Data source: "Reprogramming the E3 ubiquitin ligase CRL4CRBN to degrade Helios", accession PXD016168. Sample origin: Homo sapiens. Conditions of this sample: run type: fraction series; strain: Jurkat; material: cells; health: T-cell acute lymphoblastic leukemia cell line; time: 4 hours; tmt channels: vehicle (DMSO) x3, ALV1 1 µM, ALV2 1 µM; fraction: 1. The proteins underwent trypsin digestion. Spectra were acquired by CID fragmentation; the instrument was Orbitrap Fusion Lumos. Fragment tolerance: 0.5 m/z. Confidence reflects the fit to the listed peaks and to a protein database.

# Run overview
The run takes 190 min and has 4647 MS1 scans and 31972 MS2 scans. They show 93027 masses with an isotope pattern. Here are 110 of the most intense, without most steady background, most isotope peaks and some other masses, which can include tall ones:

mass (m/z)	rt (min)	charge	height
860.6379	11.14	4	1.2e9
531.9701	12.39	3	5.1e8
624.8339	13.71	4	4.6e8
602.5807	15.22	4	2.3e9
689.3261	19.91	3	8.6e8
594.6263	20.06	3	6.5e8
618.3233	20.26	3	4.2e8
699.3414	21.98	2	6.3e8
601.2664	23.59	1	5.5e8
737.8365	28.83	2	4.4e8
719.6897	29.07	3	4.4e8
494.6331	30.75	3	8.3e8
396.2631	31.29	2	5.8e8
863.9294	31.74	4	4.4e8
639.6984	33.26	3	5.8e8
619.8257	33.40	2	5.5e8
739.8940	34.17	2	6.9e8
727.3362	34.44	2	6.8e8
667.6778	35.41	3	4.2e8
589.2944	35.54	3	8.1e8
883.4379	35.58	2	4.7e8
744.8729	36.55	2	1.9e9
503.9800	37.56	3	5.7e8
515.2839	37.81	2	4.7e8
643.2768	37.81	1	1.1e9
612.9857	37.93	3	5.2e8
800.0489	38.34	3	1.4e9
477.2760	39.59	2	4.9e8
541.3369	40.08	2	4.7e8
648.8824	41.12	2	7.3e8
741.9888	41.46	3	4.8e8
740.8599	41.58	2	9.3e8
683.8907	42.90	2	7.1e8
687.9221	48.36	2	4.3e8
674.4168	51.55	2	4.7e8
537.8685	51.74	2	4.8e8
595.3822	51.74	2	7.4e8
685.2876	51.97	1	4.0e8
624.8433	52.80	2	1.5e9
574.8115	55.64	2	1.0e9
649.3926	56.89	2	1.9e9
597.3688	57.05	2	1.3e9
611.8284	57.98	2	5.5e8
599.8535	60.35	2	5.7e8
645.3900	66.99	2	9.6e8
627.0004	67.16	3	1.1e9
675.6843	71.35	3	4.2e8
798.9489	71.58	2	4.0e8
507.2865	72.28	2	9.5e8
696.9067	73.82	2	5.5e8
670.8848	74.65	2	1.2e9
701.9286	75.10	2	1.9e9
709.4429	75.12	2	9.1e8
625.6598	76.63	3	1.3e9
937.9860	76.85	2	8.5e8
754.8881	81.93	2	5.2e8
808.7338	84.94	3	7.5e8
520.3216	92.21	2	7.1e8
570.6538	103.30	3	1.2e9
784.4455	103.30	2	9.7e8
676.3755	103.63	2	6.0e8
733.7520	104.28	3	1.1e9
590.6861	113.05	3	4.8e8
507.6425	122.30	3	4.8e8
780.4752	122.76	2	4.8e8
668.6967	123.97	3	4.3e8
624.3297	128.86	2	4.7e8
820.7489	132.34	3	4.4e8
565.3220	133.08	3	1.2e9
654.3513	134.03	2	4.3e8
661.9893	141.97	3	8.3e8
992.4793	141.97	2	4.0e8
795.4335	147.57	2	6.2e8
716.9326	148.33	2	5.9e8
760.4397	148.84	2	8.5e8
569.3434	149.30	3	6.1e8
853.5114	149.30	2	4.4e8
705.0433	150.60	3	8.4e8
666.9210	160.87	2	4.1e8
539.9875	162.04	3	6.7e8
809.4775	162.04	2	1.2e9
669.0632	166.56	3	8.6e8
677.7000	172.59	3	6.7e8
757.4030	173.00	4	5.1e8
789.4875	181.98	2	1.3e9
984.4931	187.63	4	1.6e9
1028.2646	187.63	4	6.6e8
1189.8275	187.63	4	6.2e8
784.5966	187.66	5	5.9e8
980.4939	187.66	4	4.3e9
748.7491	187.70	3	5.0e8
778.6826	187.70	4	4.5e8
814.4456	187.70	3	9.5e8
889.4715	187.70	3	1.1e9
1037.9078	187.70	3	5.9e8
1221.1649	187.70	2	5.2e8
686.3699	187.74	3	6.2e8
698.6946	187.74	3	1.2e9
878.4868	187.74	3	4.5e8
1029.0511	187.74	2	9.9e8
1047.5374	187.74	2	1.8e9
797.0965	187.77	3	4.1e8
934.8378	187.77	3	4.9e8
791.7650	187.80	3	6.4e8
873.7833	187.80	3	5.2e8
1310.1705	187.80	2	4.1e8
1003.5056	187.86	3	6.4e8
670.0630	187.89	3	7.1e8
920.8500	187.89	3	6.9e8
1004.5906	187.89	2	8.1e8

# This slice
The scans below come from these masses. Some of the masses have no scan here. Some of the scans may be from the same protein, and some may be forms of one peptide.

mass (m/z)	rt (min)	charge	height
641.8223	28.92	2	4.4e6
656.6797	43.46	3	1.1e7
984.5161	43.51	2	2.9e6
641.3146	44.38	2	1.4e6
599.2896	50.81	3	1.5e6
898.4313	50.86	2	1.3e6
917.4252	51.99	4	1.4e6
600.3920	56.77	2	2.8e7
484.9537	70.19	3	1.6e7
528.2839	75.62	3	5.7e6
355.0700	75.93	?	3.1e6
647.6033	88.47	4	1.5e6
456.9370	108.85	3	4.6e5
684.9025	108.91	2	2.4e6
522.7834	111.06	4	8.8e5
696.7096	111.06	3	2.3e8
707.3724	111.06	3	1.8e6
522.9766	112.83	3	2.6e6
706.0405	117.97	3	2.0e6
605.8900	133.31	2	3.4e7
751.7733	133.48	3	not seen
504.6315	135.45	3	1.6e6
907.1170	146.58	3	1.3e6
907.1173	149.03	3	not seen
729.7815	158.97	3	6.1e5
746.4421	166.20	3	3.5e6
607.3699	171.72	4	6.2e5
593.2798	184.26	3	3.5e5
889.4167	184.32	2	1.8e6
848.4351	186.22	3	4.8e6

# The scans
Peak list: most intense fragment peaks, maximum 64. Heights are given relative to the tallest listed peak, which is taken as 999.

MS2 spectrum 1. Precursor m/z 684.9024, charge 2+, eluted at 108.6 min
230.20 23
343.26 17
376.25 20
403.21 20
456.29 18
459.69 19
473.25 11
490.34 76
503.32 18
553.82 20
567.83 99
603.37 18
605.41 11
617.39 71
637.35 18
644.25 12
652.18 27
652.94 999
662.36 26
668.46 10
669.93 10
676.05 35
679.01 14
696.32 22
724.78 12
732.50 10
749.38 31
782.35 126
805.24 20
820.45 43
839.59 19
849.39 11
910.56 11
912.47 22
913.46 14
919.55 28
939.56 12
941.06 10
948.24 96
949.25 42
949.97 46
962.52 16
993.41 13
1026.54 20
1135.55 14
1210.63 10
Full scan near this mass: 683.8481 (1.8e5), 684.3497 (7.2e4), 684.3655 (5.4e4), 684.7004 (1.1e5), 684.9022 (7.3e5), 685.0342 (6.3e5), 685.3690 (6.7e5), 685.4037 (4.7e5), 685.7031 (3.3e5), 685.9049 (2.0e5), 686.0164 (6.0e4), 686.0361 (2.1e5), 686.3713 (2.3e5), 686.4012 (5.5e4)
Peaks accounted for: y1 +K(tmt) at 376.25; y2 +N at 490.34; y4-NH3 at 749.38; precursor-H2O(2+) at 676.05
Proposed sequence: (tmt)-ILM(ox)EFNK(tmt)
Confidence: fairly confident, 90%
Protein: Structural maintenance of chromosomes protein 3 (SMC3, Q9UQE7)

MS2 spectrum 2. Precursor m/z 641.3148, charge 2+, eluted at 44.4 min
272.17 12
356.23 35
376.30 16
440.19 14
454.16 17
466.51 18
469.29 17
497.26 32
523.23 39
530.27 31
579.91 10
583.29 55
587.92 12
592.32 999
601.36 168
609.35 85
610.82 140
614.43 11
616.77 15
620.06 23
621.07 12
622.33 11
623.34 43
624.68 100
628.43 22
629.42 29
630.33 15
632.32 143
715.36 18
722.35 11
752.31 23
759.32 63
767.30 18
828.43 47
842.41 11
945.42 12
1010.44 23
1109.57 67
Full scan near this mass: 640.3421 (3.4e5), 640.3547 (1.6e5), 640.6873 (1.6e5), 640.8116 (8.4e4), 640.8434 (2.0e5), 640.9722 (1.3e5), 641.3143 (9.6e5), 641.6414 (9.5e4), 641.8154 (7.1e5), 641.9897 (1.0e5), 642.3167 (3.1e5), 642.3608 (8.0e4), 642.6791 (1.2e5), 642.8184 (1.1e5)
Peaks accounted for: y2 +PR at 272.17; y5 +GPA at 497.26; y6 +M at 628.43; y8 +LS at 828.43; b8 at 1010.44; b2-H3PO4 at 356.23; b3-H3PO4 at 469.29; b5-H2O at 767.30; precursor-H3PO4(2+) at 592.32; precursor-H2O(2+) at 632.32
Proposed sequence: (tmt)-GS(ph)LSMGPAPR
Confidence: confident, 98%
Protein: RAS protein activator like-3 (RASAL3, Q86YV0)

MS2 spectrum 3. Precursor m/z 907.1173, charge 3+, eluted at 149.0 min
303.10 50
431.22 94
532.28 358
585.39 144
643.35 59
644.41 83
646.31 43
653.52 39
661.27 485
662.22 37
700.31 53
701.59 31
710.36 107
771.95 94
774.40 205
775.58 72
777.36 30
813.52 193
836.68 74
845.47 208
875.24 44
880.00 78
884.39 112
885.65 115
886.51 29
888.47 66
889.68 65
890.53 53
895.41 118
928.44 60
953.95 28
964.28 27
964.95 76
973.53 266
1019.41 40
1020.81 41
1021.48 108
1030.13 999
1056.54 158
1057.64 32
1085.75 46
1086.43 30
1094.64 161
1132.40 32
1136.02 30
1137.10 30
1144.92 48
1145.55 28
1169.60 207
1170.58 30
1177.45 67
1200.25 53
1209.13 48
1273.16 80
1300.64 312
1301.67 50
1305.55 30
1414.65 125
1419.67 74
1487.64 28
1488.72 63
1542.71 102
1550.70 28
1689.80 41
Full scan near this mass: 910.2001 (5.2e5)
Peaks accounted for: y2 +QR at 303.10; y3 +Q at 431.22; y4 +T at 532.28; y5 +E at 661.27; y6 +I at 774.40; y9 +M(ox)QQ at 1177.45; y10 +Q at 1305.55; y10(2+) at 653.52; y11 +N at 1419.67; y11(2+) at 710.36; y12 +M at 1550.70; y15(2+) +DQL at 953.95; b4 at 700.31; b5 +I at 813.52; b6 +D at 928.44; b7 +Q at 1056.54; b8 +L at 1169.60; b8(2+) at 585.39; b9 +M at 1300.64; b10 +N at 1414.65; b11 +Q at 1542.71; b11(2+) at 771.95; b12 +M(ox) at 1689.80; b12(2+) at 845.47; b14(2+) +QQ at 973.53; b15(2+) +I at 1030.13; b16(2+) +E at 1094.64; b18(2+) +TQ at 1209.13; b19(2+) +Q at 1273.16; y5-H2O at 643.35; y7-H2O at 884.39; b17-H2O(2+) at 1136.02; y10-H2O(2+) or y5-NH3 at 644.41; b15-H2O(2+) or b15-NH3(2+) at 1021.48; y5 isotope at 662.22; y6 isotope at 775.58; b7 isotope at 1057.64; b8 isotope at 1170.58; b9 isotope at 1301.67
Proposed sequence: (tmt)-INNEIDQLMNQM(ox)QQIETQQR
Confidence: confident, 99%
Protein: Structural maintenance of chromosomes protein 3 (SMC3, Q9UQE7)

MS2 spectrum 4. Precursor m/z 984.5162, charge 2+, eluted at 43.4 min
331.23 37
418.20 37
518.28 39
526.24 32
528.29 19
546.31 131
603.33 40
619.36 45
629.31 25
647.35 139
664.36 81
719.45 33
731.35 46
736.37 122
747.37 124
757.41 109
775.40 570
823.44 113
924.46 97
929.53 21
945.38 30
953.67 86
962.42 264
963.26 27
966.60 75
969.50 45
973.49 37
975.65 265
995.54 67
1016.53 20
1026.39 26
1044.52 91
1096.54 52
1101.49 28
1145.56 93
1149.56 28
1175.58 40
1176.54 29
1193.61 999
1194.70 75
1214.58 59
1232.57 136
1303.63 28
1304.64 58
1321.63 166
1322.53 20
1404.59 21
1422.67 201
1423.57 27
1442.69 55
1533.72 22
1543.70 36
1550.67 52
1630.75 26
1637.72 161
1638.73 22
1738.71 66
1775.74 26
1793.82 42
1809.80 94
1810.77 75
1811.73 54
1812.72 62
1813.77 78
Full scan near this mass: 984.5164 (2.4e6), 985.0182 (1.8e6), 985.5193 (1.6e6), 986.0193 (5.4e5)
Peaks accounted for: y4 at 526.24; y6 +PL at 736.37; y7 +S at 823.44; y8 +T at 924.46; y9 +A at 995.54; y10 +T at 1096.54; y11 +P at 1193.61; y12 +Q at 1321.63; y13 +T at 1422.67; y14 +Q at 1550.67; y15 +S at 1637.72; b1 +(tmt)-T at 331.23; b2 +S at 418.20; b3 +Q at 546.31; b4 +T at 647.35; b5 +Q at 775.40; b7 +PT at 973.49; b8 +A at 1044.52; b9 +T at 1145.56; b10 +S at 1232.57; b12 +PL at 1442.69; b13 +T at 1543.70; b14 +S at 1630.75; b15 +Y at 1793.82; y11-H2O at 1175.58; y12-H2O at 1303.63; y12-NH3 at 1304.64; y14-NH3 at 1533.72; b3-H2O at 528.29; b4-H2O at 629.31; b5-H2O at 757.41; b10-H2O at 1214.58; a3 at 518.28; a4 at 619.36; a5 at 747.37; a8 at 1016.53; precursor-H2O(2+) at 975.65; y11 isotope at 1194.70; y12 isotope at 1322.53; y13 isotope at 1423.57; y15 isotope at 1638.73
Proposed sequence: (tmt)-TSQTQPTATSPLTSYR
Confidence: confident, 99%
Protein: RAS protein activator like-3 (RASAL3, Q86YV0)

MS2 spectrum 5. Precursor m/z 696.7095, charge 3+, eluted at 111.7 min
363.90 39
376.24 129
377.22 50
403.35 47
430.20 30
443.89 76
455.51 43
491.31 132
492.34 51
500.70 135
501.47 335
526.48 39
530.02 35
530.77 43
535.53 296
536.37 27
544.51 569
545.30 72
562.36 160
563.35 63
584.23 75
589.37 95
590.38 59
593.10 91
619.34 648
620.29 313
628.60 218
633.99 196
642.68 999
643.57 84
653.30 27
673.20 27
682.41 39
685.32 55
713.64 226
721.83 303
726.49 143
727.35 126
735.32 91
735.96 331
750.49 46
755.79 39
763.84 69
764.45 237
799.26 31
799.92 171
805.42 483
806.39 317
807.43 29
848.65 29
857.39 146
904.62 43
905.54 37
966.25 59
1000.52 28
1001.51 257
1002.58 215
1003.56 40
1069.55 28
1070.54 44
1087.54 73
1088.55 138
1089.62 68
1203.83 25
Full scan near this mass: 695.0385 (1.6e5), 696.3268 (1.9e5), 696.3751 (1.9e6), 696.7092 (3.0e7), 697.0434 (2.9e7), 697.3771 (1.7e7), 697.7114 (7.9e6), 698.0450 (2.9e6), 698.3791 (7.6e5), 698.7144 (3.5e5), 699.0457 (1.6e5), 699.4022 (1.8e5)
Peaks accounted for: y1 +K(tmt) at 376.24; y2 +D at 491.31; y3 +A at 562.36; y4 +G at 619.34; y5 +W at 805.42; y5(2+) at 403.35; y6 +V at 904.62; y7 +P at 1001.51; y7(2+) at 501.47; y8 +S at 1088.55; y11(2+) +HC(cam)N at 750.49; b3 +(tmt)-FVI at 589.37; b6 +HC(cam)N at 1000.52; b7 +S at 1087.54; b7(2+) at 544.51; b9(2+) +PV at 642.68; b10(2+) +W at 735.32; b11(2+) +G at 763.84; b13(2+) +AD at 857.39; b7-H2O at 1069.55; b6(2+) or y11(3+) at 500.70; b8(2+) or y9-H2O(2+) at 593.10; b4 or b10-H2O(2+) at 726.49; y2 isotope at 492.34; y3 isotope at 563.35; y4 isotope at 620.29; y5 isotope at 806.39; y8 isotope at 1089.62
Proposed sequence: (tmt)-FVIHC(cam)NSPVWGADK(tmt)
Confidence: confident, 99%
Protein: Core histone macro-H2A.1 (MACROH2A1, O75367)

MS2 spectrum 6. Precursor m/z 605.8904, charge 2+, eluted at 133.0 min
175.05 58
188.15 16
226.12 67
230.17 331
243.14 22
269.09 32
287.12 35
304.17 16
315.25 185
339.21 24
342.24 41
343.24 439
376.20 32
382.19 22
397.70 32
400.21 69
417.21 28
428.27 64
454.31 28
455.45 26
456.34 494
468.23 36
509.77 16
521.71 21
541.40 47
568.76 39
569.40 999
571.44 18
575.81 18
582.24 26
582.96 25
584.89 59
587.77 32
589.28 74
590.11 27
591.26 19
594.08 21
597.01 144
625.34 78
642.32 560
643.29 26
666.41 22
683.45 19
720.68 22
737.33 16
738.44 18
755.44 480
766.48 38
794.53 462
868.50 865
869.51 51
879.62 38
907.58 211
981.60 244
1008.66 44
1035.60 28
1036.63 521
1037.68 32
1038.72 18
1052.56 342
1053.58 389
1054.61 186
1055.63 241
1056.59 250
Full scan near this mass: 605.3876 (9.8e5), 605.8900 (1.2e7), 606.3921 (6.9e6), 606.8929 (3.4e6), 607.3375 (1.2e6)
Peaks accounted for: y1 +R at 175.05; y2 +E at 304.17; y3 +L at 417.21; y5 +PQ at 642.32; y6 +L at 755.44; y7 +I at 868.50; b1 +(tmt)-L at 343.24; b2 +I at 456.34; b3 +L at 569.40; b4 +P at 666.41; b5 +Q at 794.53; b6 +L at 907.58; b7 +E at 1036.63; y2-NH3 at 287.12; y3-NH3 at 400.21; y5-NH3 at 625.34; y6-NH3 at 738.44; a1 at 315.25; a2 at 428.27; a3 at 541.40; a5 at 766.48; a6 at 879.62; a7 at 1008.66; precursor-H2O(2+) at 597.01; y5 isotope at 643.29; y7 isotope at 869.51; b7 isotope at 1037.68
Proposed sequence: (tmt)-LILPQLER
Confidence: confident, 99%
Protein: DNA ligase 4 (LIG4, P49917)

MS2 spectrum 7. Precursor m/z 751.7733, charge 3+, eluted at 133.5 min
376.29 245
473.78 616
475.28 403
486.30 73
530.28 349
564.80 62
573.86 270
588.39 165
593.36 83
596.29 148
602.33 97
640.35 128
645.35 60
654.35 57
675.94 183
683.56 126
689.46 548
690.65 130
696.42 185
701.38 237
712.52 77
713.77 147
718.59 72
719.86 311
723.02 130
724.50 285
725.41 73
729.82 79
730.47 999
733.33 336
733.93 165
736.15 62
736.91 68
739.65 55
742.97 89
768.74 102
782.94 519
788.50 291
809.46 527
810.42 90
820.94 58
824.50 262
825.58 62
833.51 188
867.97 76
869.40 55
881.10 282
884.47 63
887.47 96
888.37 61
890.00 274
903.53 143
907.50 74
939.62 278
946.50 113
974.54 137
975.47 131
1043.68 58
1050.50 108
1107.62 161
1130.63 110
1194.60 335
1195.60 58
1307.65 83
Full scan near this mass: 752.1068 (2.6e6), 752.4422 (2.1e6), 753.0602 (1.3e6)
Peaks accounted for: y1 +K(tmt) at 376.29; y2 +V at 475.28; y3 +I at 588.39; y4 +T at 689.46; y5 +V at 788.50; y6 +D at 903.53; y7 +M(ox) at 1050.50; y8 +G at 1107.62; y9 +S at 1194.60; y10 +L at 1307.65; y10(2+) at 654.35; y11(2+) +H at 723.02; y14(2+) +PIL at 884.47; b3 +(tmt)-NAA at 486.30; b5 +PI at 696.42; b6 +L at 809.46; b7 +H at 946.50; b7(2+) at 473.78; b8(2+) +L at 530.28; b9(2+) +S at 573.86; b10(2+) +G at 602.33; b11(2+) +M(ox) at 675.94; b12(2+) +D at 733.33; b13(2+) +V at 782.94; b14(2+) +T at 833.51; b15(2+) +I at 890.00; b16(2+) +V at 939.62; y10-H2O(2+) at 645.35; b9-H2O(2+) at 564.80; b10-H2O(2+) at 593.36; b12-H2O(2+) at 724.50; b14-H2O(2+) at 824.50; b15-H2O(2+) at 881.10; y4 isotope at 690.65; b6 isotope at 810.42; y9 isotope at 1195.60
Proposed sequence: (tmt)-NAAPILHLSGM(ox)DVTIVK(tmt)
Confidence: confident, 99%
Protein: Acylglycerol kinase, mitochondrial (AGK, Q53H12)

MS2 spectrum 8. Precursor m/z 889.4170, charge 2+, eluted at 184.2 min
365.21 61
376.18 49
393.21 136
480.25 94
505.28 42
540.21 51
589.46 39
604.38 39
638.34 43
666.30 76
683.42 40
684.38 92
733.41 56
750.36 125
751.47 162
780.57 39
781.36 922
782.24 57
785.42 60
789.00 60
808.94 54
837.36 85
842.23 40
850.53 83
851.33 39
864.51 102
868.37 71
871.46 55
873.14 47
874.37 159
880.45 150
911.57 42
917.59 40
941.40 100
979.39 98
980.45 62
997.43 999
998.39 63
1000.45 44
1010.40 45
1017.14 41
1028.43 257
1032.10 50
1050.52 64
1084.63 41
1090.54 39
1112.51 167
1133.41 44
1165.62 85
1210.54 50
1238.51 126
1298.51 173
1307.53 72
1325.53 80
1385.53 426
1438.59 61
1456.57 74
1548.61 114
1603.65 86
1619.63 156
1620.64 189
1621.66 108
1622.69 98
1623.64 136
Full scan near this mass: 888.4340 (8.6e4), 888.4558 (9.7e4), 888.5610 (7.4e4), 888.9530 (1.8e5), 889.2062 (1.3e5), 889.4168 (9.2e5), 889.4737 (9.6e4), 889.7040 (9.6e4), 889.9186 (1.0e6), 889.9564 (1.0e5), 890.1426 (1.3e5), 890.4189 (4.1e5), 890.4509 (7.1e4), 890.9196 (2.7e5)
Peaks accounted for: y4 at 540.21; y6 +PL at 750.36; y7 +S at 837.36; y8 +C(cam) at 997.43; y9 +D at 1112.51; y10 +W at 1298.51; y11 +S at 1385.53; b1 +(tmt)-Y at 393.21; b2 +S at 480.25; b3 +W at 666.30; b4 +D at 781.36; b5 +C(cam) at 941.40; b6 +S at 1028.43; b8 +PL at 1238.51; b9 +S at 1325.53; b10 +M at 1456.57; b11 +F at 1603.65; y6-NH3 at 733.41; y8-H2O at 979.39; y11-H2O(2+) at 684.38; b6-H2O at 1010.40; b9-H2O at 1307.53; b10-H2O at 1438.59; a1 at 365.21; a3 at 638.34; a6 at 1000.45; a8 at 1210.54; precursor-H2O(2+) at 880.45; b4 isotope at 782.24; y8 isotope at 998.39
Proposed sequence: (tmt)-YSWDC(cam)SPLSMFR
Confidence: confident, 99%
Protein: DNA ligase 4 (LIG4, P49917)

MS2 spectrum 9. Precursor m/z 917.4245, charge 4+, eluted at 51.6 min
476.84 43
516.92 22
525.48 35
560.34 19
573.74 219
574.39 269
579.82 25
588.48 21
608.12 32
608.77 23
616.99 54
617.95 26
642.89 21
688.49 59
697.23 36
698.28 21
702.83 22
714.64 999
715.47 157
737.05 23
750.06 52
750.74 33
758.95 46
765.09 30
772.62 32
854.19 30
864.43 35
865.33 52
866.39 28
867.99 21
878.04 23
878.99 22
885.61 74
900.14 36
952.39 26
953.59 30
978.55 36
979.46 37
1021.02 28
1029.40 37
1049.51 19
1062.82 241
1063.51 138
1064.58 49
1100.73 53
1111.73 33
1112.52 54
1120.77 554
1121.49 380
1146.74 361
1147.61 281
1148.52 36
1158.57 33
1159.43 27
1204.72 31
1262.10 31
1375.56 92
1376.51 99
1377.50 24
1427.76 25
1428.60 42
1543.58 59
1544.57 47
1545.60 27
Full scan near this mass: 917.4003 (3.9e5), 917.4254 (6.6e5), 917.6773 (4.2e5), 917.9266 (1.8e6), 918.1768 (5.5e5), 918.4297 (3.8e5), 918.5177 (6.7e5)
Peaks accounted for: y9 at 952.39; y10 +P at 1049.51; y11(2+) +P at 573.74; y14 +PPS at 1427.76; y14(2+) at 714.64; y19(2+) at 978.55; y21(2+) +PA at 1062.82; b10 at 1029.40; b11 +E at 1158.57; b13 +GC(cam) at 1375.56; b15 +PA at 1543.58; b20(2+) at 1021.02; b22(2+) +QA at 1120.77; y11 or y23(2+) at 1146.74; b11 isotope at 1159.43; b13 isotope at 1376.51; b15 isotope at 1544.57
Proposed sequence: (ac)-ASPAPPEHAEEGC(cam)PAPAAEEQAPPSPPPPQASPAER
Confidence: fairly confident, 90%
Protein: Reticulophagy regulator 1 (RETREG1, Q9H6L5)

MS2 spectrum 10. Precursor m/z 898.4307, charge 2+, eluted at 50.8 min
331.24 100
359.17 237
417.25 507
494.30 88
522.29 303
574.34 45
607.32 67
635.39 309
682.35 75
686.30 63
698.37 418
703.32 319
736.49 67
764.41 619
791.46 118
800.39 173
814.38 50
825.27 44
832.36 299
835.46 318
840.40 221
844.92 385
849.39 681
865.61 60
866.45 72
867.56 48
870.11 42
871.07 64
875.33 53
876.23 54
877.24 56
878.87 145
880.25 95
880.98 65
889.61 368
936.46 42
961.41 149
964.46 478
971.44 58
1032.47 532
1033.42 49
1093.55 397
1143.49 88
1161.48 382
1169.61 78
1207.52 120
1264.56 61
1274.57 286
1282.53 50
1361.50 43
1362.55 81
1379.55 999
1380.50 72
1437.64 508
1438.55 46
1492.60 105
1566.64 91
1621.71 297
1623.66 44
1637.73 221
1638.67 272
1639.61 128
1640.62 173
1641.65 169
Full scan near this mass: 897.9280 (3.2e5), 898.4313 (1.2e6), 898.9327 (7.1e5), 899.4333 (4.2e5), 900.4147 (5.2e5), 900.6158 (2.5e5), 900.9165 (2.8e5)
Peaks accounted for: y3 +LER at 417.25; y6 +NGD at 703.32; y7 +E at 832.36; y8 +E at 961.41; y9 +A at 1032.47; y10 +E at 1161.48; y11 +L at 1274.57; y12 +Y at 1437.64; b1 +(tmt)-E at 359.17; b2 +Y at 522.29; b3 +L at 635.39; b4 +E at 764.41; b5 +A at 835.46; b6 +E at 964.46; b7 +E at 1093.55; b8 +N at 1207.52; b9 +G at 1264.56; b10 +D at 1379.55; b11 +L at 1492.60; b12 +E at 1621.71; y6-NH3 at 686.30; y7-H2O at 814.38; y10-H2O at 1143.49; b10-H2O at 1361.50; b10-NH3 at 1362.55; a1 at 331.24; a2 at 494.30; a3 at 607.32; a4 at 736.49; a6 at 936.46; precursor-H2O(2+) at 889.61; y9 isotope at 1033.42; b10 isotope at 1380.50; y12 isotope at 1438.55
Proposed sequence: (tmt)-EYLEAEENGDLER
Confidence: confident, 99%
Protein: Splicing factor ESS-2 homolog (ESS2, Q96DF8)

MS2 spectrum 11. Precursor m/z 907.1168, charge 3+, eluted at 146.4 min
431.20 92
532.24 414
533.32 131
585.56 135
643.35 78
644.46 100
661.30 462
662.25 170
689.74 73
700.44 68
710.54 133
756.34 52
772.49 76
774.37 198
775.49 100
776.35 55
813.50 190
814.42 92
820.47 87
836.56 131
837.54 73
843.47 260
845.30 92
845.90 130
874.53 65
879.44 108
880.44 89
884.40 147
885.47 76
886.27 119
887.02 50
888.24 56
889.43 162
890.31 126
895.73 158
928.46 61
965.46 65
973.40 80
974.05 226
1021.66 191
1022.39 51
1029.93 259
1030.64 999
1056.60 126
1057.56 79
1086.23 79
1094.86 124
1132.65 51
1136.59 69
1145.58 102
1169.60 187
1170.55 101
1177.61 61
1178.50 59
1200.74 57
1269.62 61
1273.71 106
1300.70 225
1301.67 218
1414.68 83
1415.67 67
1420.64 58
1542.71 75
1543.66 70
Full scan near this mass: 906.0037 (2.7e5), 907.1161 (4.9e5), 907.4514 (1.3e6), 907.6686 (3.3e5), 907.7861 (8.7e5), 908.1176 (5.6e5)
Same precursor as scan 3, but 3 min earlier. Recurring here: scan 3's b15(2+), b16(2+), y3, y4, y5, y6, y9 and y11(2+).
Peaks accounted for: y3 +QQR at 431.20; y4 +T at 532.24; y5 +E at 661.30; y6 +I at 774.37; y9 +M(ox)QQ at 1177.61; y11(2+) +NQ at 710.54; b4 at 700.44; b5 +I at 813.50; b6 +D at 928.46; b7 +Q at 1056.60; b8 +L at 1169.60; b8(2+) at 585.56; b9 +M at 1300.70; b10 +N at 1414.68; b11 +Q at 1542.71; b12(2+) +M(ox) at 845.90; b14(2+) +QQ at 973.40; b15(2+) +I at 1029.93; b16(2+) +E at 1094.86; y5-H2O at 643.35; y6-H2O at 756.34; y7-H2O at 884.40; y10-H2O(2+) at 644.46; b12-H2O(2+) at 836.56; y4 isotope at 533.32; y5 isotope at 662.25; y6 isotope at 775.49; b5 isotope at 814.42; b7 isotope at 1057.56; b8 isotope at 1170.55; b9 isotope at 1301.67; b10 isotope at 1415.67; b11 isotope at 1543.66
Proposed sequence: (tmt)-INNEIDQLMNQM(ox)QQIETQQR
Confidence: confident, 99%
Protein: Structural maintenance of chromosomes protein 3 (SMC3, Q9UQE7)

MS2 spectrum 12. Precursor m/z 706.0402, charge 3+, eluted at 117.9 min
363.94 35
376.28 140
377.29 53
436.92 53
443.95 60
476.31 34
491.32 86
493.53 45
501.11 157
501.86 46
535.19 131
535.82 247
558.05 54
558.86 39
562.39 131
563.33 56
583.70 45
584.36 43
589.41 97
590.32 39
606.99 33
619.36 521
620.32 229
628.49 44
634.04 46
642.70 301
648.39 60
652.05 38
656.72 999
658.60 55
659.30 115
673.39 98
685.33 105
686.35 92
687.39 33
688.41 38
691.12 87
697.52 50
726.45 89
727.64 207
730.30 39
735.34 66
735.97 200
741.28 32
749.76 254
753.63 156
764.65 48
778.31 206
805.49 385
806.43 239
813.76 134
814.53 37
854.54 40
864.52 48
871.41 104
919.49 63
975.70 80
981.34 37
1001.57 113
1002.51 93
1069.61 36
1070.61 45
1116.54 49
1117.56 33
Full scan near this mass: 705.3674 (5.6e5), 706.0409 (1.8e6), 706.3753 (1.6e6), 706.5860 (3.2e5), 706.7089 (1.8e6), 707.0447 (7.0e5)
Against scan 5, the neutral mass is about 27.99 Da heavier. Shared peaks include that scan's b3, y1, y2, y3, y4, y5 and y7. Shifted by that mass, divided by the ion's charge: that scan's b9(2+) to 656.72, b10(2+) to 749.76, b11(2+) to 778.31, b13(2+) to 871.41, y8 to 1116.54.
Peaks accounted for: y1 +K(tmt) at 376.28; y2 +D at 491.32; y3 +A at 562.39; y4 +G at 619.36; y5 +W at 805.49; y7 +PV at 1001.57; y8 +S(fo) at 1116.54; b2 +(tmt)-FV at 476.31; b3 +I at 589.41; b4 +H at 726.45; b9(2+) at 656.72; b10(2+) +W at 749.76; b11(2+) +G at 778.31; b12(2+) +A at 813.76; b13(2+) +D at 871.41; b6(2+) or y7(2+) at 501.11; y3 isotope at 563.33; b3 isotope at 590.32; y4 isotope at 620.32; y5 isotope at 806.43; y8 isotope at 1117.56
Proposed sequence: (tmt)-FVIHC(cam)NS(fo)PVWGADK(tmt)
Confidence: fairly confident, 90%
Protein: Core histone macro-H2A.1 (MACROH2A1, O75367)

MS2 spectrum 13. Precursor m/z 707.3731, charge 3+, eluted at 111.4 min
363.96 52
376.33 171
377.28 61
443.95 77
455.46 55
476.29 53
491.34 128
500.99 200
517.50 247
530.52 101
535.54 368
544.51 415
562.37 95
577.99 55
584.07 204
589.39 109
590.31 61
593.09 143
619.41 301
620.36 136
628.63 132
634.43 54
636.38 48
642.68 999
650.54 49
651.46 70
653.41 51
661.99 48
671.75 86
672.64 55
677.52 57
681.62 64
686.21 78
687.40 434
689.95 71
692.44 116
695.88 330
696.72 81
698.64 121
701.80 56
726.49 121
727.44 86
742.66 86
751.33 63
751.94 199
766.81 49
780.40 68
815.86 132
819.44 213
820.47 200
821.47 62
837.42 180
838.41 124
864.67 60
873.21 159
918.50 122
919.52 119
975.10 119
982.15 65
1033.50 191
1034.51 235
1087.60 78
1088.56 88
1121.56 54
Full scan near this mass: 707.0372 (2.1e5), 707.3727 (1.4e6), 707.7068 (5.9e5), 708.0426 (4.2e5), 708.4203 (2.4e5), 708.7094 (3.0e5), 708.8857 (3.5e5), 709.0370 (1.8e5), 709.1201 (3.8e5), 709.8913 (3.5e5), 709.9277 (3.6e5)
Compared with scan 5, the neutral mass is about 31.99 Da heavier. Recurring here: scan 5's b3, b7, b7(2+), b9(2+), y1, y2, y3 and y4. Shifted by that mass, divided by the ion's charge: that scan's b10(2+) to 751.33, b13(2+) to 873.21, y5 to 837.42, y7 to 1033.50, y7(2+) to 517.50.
Peaks accounted for: y1 +K(tmt) at 376.33; y2 +D at 491.34; y3 +A at 562.37; y4 +G at 619.41; y5 +W(diox) at 837.42; y7 +PV at 1033.50; y7(2+) at 517.50; b1 +(tmt)-F at 377.28; b2 +V at 476.29; b3 +I at 589.39; b4 +H at 726.49; b4(2+) at 363.96; b5(2+) +C(cam) at 443.95; b6(2+) +N at 500.99; b7 +S at 1087.60; b7(2+) at 544.51; b8(2+) +P at 593.09; b9(2+) +V at 642.68; b10(2+) +W(diox) at 751.33; b12(2+) +GA at 815.86; b13(2+) +D at 873.21; y5-H2O at 819.44; y6-H2O at 918.50; b7-H2O(2+) at 535.54; b8-H2O(2+) at 584.07; y4 isotope at 620.36; y5 isotope at 838.41
Proposed sequence: (tmt)-FVIHC(cam)NSPVW(diox)GADK(tmt)
Confidence: fairly confident, 90%
Protein: Core histone macro-H2A.1 (MACROH2A1, O75367)

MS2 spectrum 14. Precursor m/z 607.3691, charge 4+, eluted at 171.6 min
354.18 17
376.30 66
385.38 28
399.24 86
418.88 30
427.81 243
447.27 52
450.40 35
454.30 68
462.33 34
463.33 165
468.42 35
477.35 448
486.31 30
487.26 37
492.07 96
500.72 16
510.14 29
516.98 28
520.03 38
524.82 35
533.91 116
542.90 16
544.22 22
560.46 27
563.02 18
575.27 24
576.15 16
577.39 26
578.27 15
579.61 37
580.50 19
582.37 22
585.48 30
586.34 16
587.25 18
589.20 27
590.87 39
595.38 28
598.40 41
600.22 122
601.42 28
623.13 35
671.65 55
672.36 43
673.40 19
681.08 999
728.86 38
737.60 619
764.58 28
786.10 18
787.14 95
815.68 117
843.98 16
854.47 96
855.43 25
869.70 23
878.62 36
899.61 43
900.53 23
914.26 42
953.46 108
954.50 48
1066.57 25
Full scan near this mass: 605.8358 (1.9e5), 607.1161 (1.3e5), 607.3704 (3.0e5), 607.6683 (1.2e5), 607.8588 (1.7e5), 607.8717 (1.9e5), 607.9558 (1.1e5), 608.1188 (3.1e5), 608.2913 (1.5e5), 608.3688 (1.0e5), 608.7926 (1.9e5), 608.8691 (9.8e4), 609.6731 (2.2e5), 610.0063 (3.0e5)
Peaks accounted for: y1 +K(tmt) at 376.30; y2 +A at 447.27; y3 +L at 560.46; y6 +PEL at 899.61; y10(2+) at 681.08; y11(2+) +L at 737.60; y11(3+) at 492.07; y12(2+) +V at 787.14; y13(2+) +G at 815.68; y15(2+) +S(-h2o)G at 878.62; y16(2+) +A at 914.26; b3 +(tmt)-GVT at 487.26; b4 +I at 600.22; b7(2+) +AS(-h2o)G at 399.24; b8 +G at 854.47; b8(2+) at 427.81; b9 +V at 953.46; b9(2+) at 477.35; b10 +L at 1066.57; b10(2+) at 533.91; b14(2+) at 764.58; b8 isotope at 855.43; y6 isotope at 900.53; b9 isotope at 954.50
Proposed sequence: (tmt)-GVTIAS(-h2o)GGVLPNIHPELLAK(tmt)
Confidence: fairly confident, 90%
Protein: Core histone macro-H2A.1 (MACROH2A1, O75367)

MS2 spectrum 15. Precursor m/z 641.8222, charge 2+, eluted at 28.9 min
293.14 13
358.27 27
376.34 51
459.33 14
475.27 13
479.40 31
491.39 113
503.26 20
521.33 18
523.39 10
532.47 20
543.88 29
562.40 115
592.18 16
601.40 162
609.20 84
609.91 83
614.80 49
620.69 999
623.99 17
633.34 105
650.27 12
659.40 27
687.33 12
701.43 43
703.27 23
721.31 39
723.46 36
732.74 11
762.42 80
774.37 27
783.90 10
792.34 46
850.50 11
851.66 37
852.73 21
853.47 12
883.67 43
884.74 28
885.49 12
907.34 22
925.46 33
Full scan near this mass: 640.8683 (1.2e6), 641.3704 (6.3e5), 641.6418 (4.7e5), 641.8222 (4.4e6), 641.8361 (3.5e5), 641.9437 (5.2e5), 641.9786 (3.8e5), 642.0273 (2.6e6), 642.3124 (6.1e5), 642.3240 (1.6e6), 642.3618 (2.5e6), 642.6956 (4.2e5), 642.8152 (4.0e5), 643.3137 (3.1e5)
Peaks accounted for: y1 +K(tmt) at 376.34; y2 +D at 491.39; y3 +A at 562.40; y4 +A at 633.34; y5 +E at 762.42; y6 +Y at 925.46; b5 at 650.27; b6 +A at 721.31; b7 +A at 792.34; b8 +D at 907.34; b4-H2O at 503.26; b6-H2O at 703.27; b7-H2O at 774.37
Proposed sequence: EDLYEAADK(tmt)
Confidence: confident, 99%
Protein: Prostaglandin E synthase 2 (PTGES2, Q9H7Z7)

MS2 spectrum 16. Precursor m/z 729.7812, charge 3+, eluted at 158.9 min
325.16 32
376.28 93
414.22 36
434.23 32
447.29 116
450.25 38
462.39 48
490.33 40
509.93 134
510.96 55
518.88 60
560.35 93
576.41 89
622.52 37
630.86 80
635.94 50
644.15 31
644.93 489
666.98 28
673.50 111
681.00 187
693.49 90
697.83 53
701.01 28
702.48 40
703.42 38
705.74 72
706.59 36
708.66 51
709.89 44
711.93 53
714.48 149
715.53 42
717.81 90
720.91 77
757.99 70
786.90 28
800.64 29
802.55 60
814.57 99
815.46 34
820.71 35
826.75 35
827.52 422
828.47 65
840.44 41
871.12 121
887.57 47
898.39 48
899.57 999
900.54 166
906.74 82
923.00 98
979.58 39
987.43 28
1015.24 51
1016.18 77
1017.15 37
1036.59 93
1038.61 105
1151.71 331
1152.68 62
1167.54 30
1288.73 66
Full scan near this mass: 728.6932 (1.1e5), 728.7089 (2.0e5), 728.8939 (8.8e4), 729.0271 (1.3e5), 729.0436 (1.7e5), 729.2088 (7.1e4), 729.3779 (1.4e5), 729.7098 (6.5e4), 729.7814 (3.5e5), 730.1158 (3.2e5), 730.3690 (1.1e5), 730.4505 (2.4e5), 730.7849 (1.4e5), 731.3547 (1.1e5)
Relative to scan 14, this peptide measures about 239.13 Da lighter. Recurring here: scan 14's y1, y2, y3, y6, y10(2+) and y12(2+). Moved by the same mass, divided by the ion's charge: scan 14's b9 to 714.48 (b6 here), b10 to 827.52 (b7 here), b14(2+) to 644.93 (b11(2+) here).
Peaks accounted for: y1 +K(tmt) at 376.28; y2 +A at 447.29; y3 +L at 560.35; y4 +L at 673.50; y5 +E at 802.55; y6 +P at 899.57; y6(2+) at 450.25; y7 +H at 1036.59; y10(2+) +PNI at 681.00; y12(2+) +VL at 786.90; y15(2+) +SGG at 887.57; y16(2+) +A at 923.00; b6 at 714.48; b7 +L at 827.52; b9 +PN at 1038.61; b10 +I at 1151.71; b10(2+) at 576.41; b11 +H at 1288.73; b11(2+) at 644.93; b12(2+) +P at 693.49; b13(2+) +E at 757.99; b14(2+) +L at 814.57; b15(2+) +L at 871.12; b16(2+) +A at 906.74; b6 isotope at 715.53; b7 isotope at 828.47; y6 isotope at 900.54; b10 isotope at 1152.68
Proposed sequence: (tmt)-IASGGVLPNIHPELLAK(tmt)
Confidence: confident, 99%
Protein: Core histone macro-H2A.1 (MACROH2A1, O75367)

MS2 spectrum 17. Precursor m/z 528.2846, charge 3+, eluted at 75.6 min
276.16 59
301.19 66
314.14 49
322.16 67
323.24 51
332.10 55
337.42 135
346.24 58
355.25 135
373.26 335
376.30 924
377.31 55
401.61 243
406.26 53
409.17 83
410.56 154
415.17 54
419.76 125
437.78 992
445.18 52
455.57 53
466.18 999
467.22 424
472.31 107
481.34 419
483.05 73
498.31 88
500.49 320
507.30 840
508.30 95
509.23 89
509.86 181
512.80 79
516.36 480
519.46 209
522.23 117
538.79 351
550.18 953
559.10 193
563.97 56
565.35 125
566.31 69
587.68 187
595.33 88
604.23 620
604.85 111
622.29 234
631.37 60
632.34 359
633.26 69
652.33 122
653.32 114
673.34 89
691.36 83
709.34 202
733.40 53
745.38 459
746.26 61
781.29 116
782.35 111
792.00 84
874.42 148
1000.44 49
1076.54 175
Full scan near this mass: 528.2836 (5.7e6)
Peaks accounted for: y1 +K(tmt) at 376.30; y2 +M at 507.30; y3 +D at 622.29; y4 +S at 709.34; y4(2+) at 355.25; y5(2+) +E at 419.76; b4 at 632.34; b5 +L at 745.38; b5(2+) at 373.26; b6 +E at 874.42; b6(2+) at 437.78; b7(2+) +S at 481.34; b8 +D at 1076.54; b8(2+) at 538.79; b9(2+) +M at 604.23; y4-H2O at 691.36; b7-H2O(2+) at 472.31; b9-H2O(2+) at 595.33; precursor-H2O(3+) at 522.23; y1 isotope at 377.31; y2 isotope at 508.30; b4 isotope at 633.26; b5 isotope at 746.26
Proposed sequence: (tmt)-DSSLLESDMK(tmt)
Confidence: confident, 99%
Protein: Nuclear valosin-containing protein-like (NVL, O15381)

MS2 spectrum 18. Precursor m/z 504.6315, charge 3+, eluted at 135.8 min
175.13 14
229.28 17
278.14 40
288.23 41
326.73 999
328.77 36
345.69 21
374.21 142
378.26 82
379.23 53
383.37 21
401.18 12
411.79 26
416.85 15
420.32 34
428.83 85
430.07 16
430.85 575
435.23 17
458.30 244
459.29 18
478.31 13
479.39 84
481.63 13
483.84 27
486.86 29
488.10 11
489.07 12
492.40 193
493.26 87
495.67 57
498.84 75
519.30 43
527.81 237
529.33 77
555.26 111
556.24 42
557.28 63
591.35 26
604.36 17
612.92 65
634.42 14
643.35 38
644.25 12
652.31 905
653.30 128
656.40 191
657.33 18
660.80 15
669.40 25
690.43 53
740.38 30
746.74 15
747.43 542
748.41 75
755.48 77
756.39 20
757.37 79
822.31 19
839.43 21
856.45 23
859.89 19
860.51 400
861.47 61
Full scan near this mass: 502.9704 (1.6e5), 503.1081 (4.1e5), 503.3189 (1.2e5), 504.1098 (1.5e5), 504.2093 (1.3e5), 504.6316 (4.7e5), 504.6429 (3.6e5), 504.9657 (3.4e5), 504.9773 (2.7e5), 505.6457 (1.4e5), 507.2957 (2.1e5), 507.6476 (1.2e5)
Peaks accounted for: y4 at 458.30; y5 +P at 555.26; y5(2+) at 278.14; y6 +P at 652.31; y6(2+) at 326.73; y7(2+) +L at 383.37; y8(2+) +G at 411.79; b4 at 690.43; b5 +G at 747.43; b6 +L at 860.51; b6(2+) at 430.85; b7(2+) +P at 479.39; b8(2+) +P at 527.81; b11(2+) +PAD at 669.40; y7-H2O(2+) or b5(2+) at 374.21; y4 isotope at 459.29; y5 isotope at 556.24; y6 isotope at 653.30; b6 isotope at 861.47
Proposed sequence: (tmt)-TLFVGLPPPADR
Confidence: confident, 99%
Protein: Nuclear valosin-containing protein-like (NVL, O15381)

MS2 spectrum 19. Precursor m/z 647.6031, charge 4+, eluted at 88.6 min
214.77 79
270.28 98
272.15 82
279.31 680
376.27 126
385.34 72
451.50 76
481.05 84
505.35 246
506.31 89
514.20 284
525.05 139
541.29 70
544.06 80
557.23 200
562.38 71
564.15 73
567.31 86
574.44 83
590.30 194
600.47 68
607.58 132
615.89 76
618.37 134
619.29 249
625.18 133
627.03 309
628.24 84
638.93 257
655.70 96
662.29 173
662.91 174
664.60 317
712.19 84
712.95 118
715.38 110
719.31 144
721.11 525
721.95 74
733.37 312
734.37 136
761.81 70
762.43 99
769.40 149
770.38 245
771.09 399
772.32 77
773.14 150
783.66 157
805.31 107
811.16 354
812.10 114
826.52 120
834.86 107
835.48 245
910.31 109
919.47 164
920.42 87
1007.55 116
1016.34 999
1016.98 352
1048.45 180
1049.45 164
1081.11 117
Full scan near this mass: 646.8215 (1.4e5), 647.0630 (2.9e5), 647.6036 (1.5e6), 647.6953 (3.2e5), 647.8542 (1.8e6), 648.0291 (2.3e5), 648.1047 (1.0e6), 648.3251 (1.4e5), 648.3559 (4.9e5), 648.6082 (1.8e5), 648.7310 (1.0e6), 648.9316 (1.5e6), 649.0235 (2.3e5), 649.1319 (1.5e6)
Peaks accounted for: y2 +PR at 272.15; y3(2+) +R at 214.77; y4 +E at 557.23; y4(2+) at 279.31; y6 +PD at 769.40; y6(2+) at 385.34; y9(2+) +NSK(tmt) at 664.60; y10(2+) +I at 721.11; y11(2+) +V at 770.38; y11(3+) at 514.20; y12(2+) +E at 834.86; y13(3+) +W at 619.29; b5 at 733.37; b6 +W at 919.47; b7 +E at 1048.45; b12(2+) at 910.31; b14(2+) +PD at 1016.34; b5-H2O at 715.38; a4 at 618.37; b5 isotope at 734.37; b6 isotope at 920.42
Proposed sequence: (tmt)-SLSESWEVINSK(tmt)PDERPR
Confidence: confident, 99%
Protein: Reticulophagy regulator 1 (RETREG1, Q9H6L5)

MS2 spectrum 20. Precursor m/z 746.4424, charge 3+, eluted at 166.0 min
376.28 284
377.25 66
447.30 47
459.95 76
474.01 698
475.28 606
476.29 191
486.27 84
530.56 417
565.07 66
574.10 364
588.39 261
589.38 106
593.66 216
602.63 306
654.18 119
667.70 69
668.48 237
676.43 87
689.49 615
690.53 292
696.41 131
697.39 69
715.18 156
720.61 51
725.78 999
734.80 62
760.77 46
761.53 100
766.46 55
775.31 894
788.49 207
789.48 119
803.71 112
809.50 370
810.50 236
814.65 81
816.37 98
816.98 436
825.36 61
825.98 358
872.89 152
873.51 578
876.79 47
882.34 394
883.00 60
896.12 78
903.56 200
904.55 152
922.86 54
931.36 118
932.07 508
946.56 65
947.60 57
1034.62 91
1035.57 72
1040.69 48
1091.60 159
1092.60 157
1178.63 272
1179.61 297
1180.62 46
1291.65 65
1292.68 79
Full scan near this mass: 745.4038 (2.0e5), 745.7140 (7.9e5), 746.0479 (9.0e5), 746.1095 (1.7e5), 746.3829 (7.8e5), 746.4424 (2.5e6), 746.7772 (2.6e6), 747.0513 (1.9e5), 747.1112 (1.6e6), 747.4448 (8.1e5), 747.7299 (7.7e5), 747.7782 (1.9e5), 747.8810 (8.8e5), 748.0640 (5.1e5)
Compared with scan 7, the neutral mass is about 15.99 Da lighter. The peaks in common include scan 7's b9(2+), b10(2+), y1, y2, y3, y4, y5 and y6. Moved by the same mass, divided by the ion's charge: that scan's b12(2+) to 725.78, b13(2+) to 775.31, b14(2+) to 825.36, b15(2+) to 882.34, b16(2+) to 931.36.
Peaks accounted for: y1 +K(tmt) at 376.28; y2 +V at 475.28; y3 +I at 588.39; y4 +T at 689.49; y5 +V at 788.49; y6 +D at 903.56; y7 +M at 1034.62; y8 +G at 1091.60; y9 +S at 1178.63; y10 +L at 1291.65; y11(2+) +H at 715.18; y14(2+) +PIL at 876.79; b3 +(tmt)-NAA at 486.27; b5 +PI at 696.41; b6 +L at 809.50; b7 +H at 946.56; b7(2+) at 474.01; b8(2+) +L at 530.56; b9(2+) +S at 574.10; b10(2+) +G at 602.63; b12(2+) +MD at 725.78; b13(2+) +V at 775.31; b14(2+) +T at 825.36; b15(2+) +I at 882.34; b16(2+) +V at 931.36; b14-H2O(2+) at 816.37; b15-H2O(2+) at 872.89; y1 isotope at 377.25; y2 isotope at 476.29; y3 isotope at 589.38; y4 isotope at 690.53; b5 isotope at 697.39; y5 isotope at 789.48; b6 isotope at 810.50; y7 isotope at 1035.57
Proposed sequence: (tmt)-NAAPILHLSGMDVTIVK(tmt)
Confidence: confident, 99%
Protein: Acylglycerol kinase, mitochondrial (AGK, Q53H12)

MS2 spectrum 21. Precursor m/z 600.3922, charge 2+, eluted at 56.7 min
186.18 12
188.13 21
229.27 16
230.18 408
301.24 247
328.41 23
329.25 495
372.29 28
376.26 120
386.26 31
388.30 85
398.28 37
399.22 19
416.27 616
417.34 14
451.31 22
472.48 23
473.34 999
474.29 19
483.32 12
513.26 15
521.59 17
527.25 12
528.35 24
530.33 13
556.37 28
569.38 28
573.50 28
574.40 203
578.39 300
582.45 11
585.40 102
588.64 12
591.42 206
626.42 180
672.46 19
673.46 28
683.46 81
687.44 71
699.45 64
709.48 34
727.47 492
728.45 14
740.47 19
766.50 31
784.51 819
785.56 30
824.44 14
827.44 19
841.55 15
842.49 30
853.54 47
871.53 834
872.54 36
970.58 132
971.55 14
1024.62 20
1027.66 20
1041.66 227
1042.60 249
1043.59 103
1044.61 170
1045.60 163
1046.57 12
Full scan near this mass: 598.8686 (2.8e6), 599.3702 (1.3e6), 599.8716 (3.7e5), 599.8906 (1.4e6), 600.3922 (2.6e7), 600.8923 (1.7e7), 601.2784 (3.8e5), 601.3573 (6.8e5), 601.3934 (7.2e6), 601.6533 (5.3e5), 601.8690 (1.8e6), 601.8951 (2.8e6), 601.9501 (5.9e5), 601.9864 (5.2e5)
Peaks accounted for: y1 +K(tmt) at 376.26; y2 +P at 473.34; y3 +T at 574.40; y4 +L at 687.44; y5 +P at 784.51; y6 +S at 871.53; b1 +(tmt)-V at 329.25; b2 +S at 416.27; b4 +PL at 626.42; b5 +T at 727.47; y3-H2O at 556.37; y5-H2O at 766.50; y6-H2O at 853.54; b2-H2O at 398.28; b5-H2O at 709.48; a1 at 301.24; a2 at 388.30; a5 at 699.45; precursor-H2O(2+) at 591.42; b2 isotope at 417.34; y2 isotope at 474.29; b5 isotope at 728.45; y5 isotope at 785.56; y6 isotope at 872.54
Proposed sequence: (tmt)-VSPLTPK(tmt)
Confidence: confident, 99%
Protein: Lysine-specific demethylase 3B (KDM3B, Q7LBC6)

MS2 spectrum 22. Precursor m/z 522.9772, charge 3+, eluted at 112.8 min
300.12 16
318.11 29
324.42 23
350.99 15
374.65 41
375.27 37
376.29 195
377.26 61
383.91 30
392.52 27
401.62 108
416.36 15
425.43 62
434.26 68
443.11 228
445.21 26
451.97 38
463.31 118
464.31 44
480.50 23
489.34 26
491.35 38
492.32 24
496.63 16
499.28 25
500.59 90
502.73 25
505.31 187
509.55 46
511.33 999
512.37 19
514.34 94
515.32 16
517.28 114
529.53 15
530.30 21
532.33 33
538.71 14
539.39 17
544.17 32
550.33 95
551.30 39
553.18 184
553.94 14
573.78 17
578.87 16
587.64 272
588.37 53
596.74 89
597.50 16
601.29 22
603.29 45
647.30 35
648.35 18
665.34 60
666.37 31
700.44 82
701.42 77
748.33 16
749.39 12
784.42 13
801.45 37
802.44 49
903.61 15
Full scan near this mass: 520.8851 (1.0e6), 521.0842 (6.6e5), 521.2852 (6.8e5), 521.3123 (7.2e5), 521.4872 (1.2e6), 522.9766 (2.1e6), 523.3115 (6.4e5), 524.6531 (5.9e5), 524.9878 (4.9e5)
Peaks accounted for: y1 +K(tmt) at 376.29; y2 +S at 463.31; y3 +S at 550.33; y4 +D at 665.34; y6(2+) +TT at 434.26; b4 at 700.44; b5 +T at 801.45; b5(2+) at 401.62; b8(2+) +TDS at 553.18; b9(2+) +S at 596.74; y3-H2O at 532.33; b7-H2O(2+) at 500.59; precursor-H2O(3+) at 517.28; y1 isotope at 377.26; y2 isotope at 464.31; y3 isotope at 551.30; y4 isotope at 666.37
Proposed sequence: (tmt)-PLFITTDSSK(tmt)
Confidence: confident, 99%
Protein: Lysine-specific demethylase 3B (KDM3B, Q7LBC6)

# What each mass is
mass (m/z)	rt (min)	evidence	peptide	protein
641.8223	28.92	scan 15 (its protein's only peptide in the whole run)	EDLYEAADK(tmt)	PTGES2 (rests on one peptide)
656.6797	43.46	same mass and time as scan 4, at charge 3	(tmt)-TSQTQPTATSPLTSYR	RASAL3
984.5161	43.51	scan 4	(tmt)-TSQTQPTATSPLTSYR	RASAL3
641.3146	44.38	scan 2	(tmt)-GS(ph)LSMGPAPR	RASAL3
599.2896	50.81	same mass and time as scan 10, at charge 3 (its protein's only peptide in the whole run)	(tmt)-EYLEAEENGDLER	ESS2 (rests on one peptide)
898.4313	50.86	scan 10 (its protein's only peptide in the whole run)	(tmt)-EYLEAEENGDLER	ESS2 (rests on one peptide)
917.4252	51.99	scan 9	(ac)-ASPAPPEHAEEGC(cam)PAPAAEEQAPPSPPPPQASPAER	RETREG1
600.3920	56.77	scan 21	(tmt)-VSPLTPK(tmt)	KDM3B
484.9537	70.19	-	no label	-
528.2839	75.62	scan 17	(tmt)-DSSLLESDMK(tmt)	NVL
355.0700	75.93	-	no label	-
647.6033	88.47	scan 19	(tmt)-SLSESWEVINSK(tmt)PDERPR	RETREG1
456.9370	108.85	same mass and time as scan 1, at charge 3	(tmt)-ILM(ox)EFNK(tmt)	SMC3
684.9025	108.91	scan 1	(tmt)-ILM(ox)EFNK(tmt)	SMC3
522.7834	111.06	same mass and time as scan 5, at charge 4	(tmt)-FVIHC(cam)NSPVWGADK(tmt)	MACROH2A1
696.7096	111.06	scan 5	(tmt)-FVIHC(cam)NSPVWGADK(tmt)	MACROH2A1
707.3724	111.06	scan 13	(tmt)-FVIHC(cam)NSPVW(diox)GADK(tmt)	MACROH2A1
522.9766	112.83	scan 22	(tmt)-PLFITTDSSK(tmt)	KDM3B
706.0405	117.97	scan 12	(tmt)-FVIHC(cam)NS(fo)PVWGADK(tmt)	MACROH2A1
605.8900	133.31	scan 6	(tmt)-LILPQLER	LIG4
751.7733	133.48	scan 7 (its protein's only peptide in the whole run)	(tmt)-NAAPILHLSGM(ox)DVTIVK(tmt)	AGK (rests on one peptide)
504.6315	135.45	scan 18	(tmt)-TLFVGLPPPADR	NVL
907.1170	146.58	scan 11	(tmt)-INNEIDQLMNQM(ox)QQIETQQR	SMC3
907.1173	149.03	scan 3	(tmt)-INNEIDQLMNQM(ox)QQIETQQR	SMC3
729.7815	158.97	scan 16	(tmt)-IASGGVLPNIHPELLAK(tmt)	MACROH2A1
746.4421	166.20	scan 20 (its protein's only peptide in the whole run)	(tmt)-NAAPILHLSGMDVTIVK(tmt)	AGK (rests on one peptide)
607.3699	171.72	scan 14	(tmt)-GVTIAS(-h2o)GGVLPNIHPELLAK(tmt)	MACROH2A1
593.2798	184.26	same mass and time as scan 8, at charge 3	(tmt)-YSWDC(cam)SPLSMFR	LIG4
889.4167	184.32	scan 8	(tmt)-YSWDC(cam)SPLSMFR	LIG4
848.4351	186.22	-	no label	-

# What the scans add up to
- Scans 1, 3 and 11: 2 peptides of Structural maintenance of chromosomes protein 3 (SMC3, Q9UQE7). These scans cover residues 572-578 and 707-726 of its 1217 residues.
- Scans 2 and 4: 2 peptides of RAS protein activator like-3 (RASAL3, Q86YV0). These scans cover residues 9-24 and 840-849 of its 1011 residues.
- Scans 5, 12, 13, 14 and 16: 3 peptides of Core histone macro-H2A.1 (MACROH2A1, O75367). These scans cover residues 97-116 and 269-282 of its 369 residues.
- Scans 6 and 8: 2 peptides of DNA ligase 4 (LIG4, P49917). These scans cover residues 70-77 and 803-814 of its 911 residues.
- Scans 9 and 19: 2 peptides of Reticulophagy regulator 1 (RETREG1, Q9H6L5). These scans cover residues 2-37 and 149-166 of its 497 residues.
- Scans 17 and 18: 2 peptides of Nuclear valosin-containing protein-like (NVL, O15381). These scans cover residues 209-218 and 743-754 of its 856 residues.
- Scans 21 and 22: 2 peptides of Lysine-specific demethylase 3B (KDM3B, Q7LBC6). These scans cover residues 691-700 and 1266-1272 of its 1761 residues.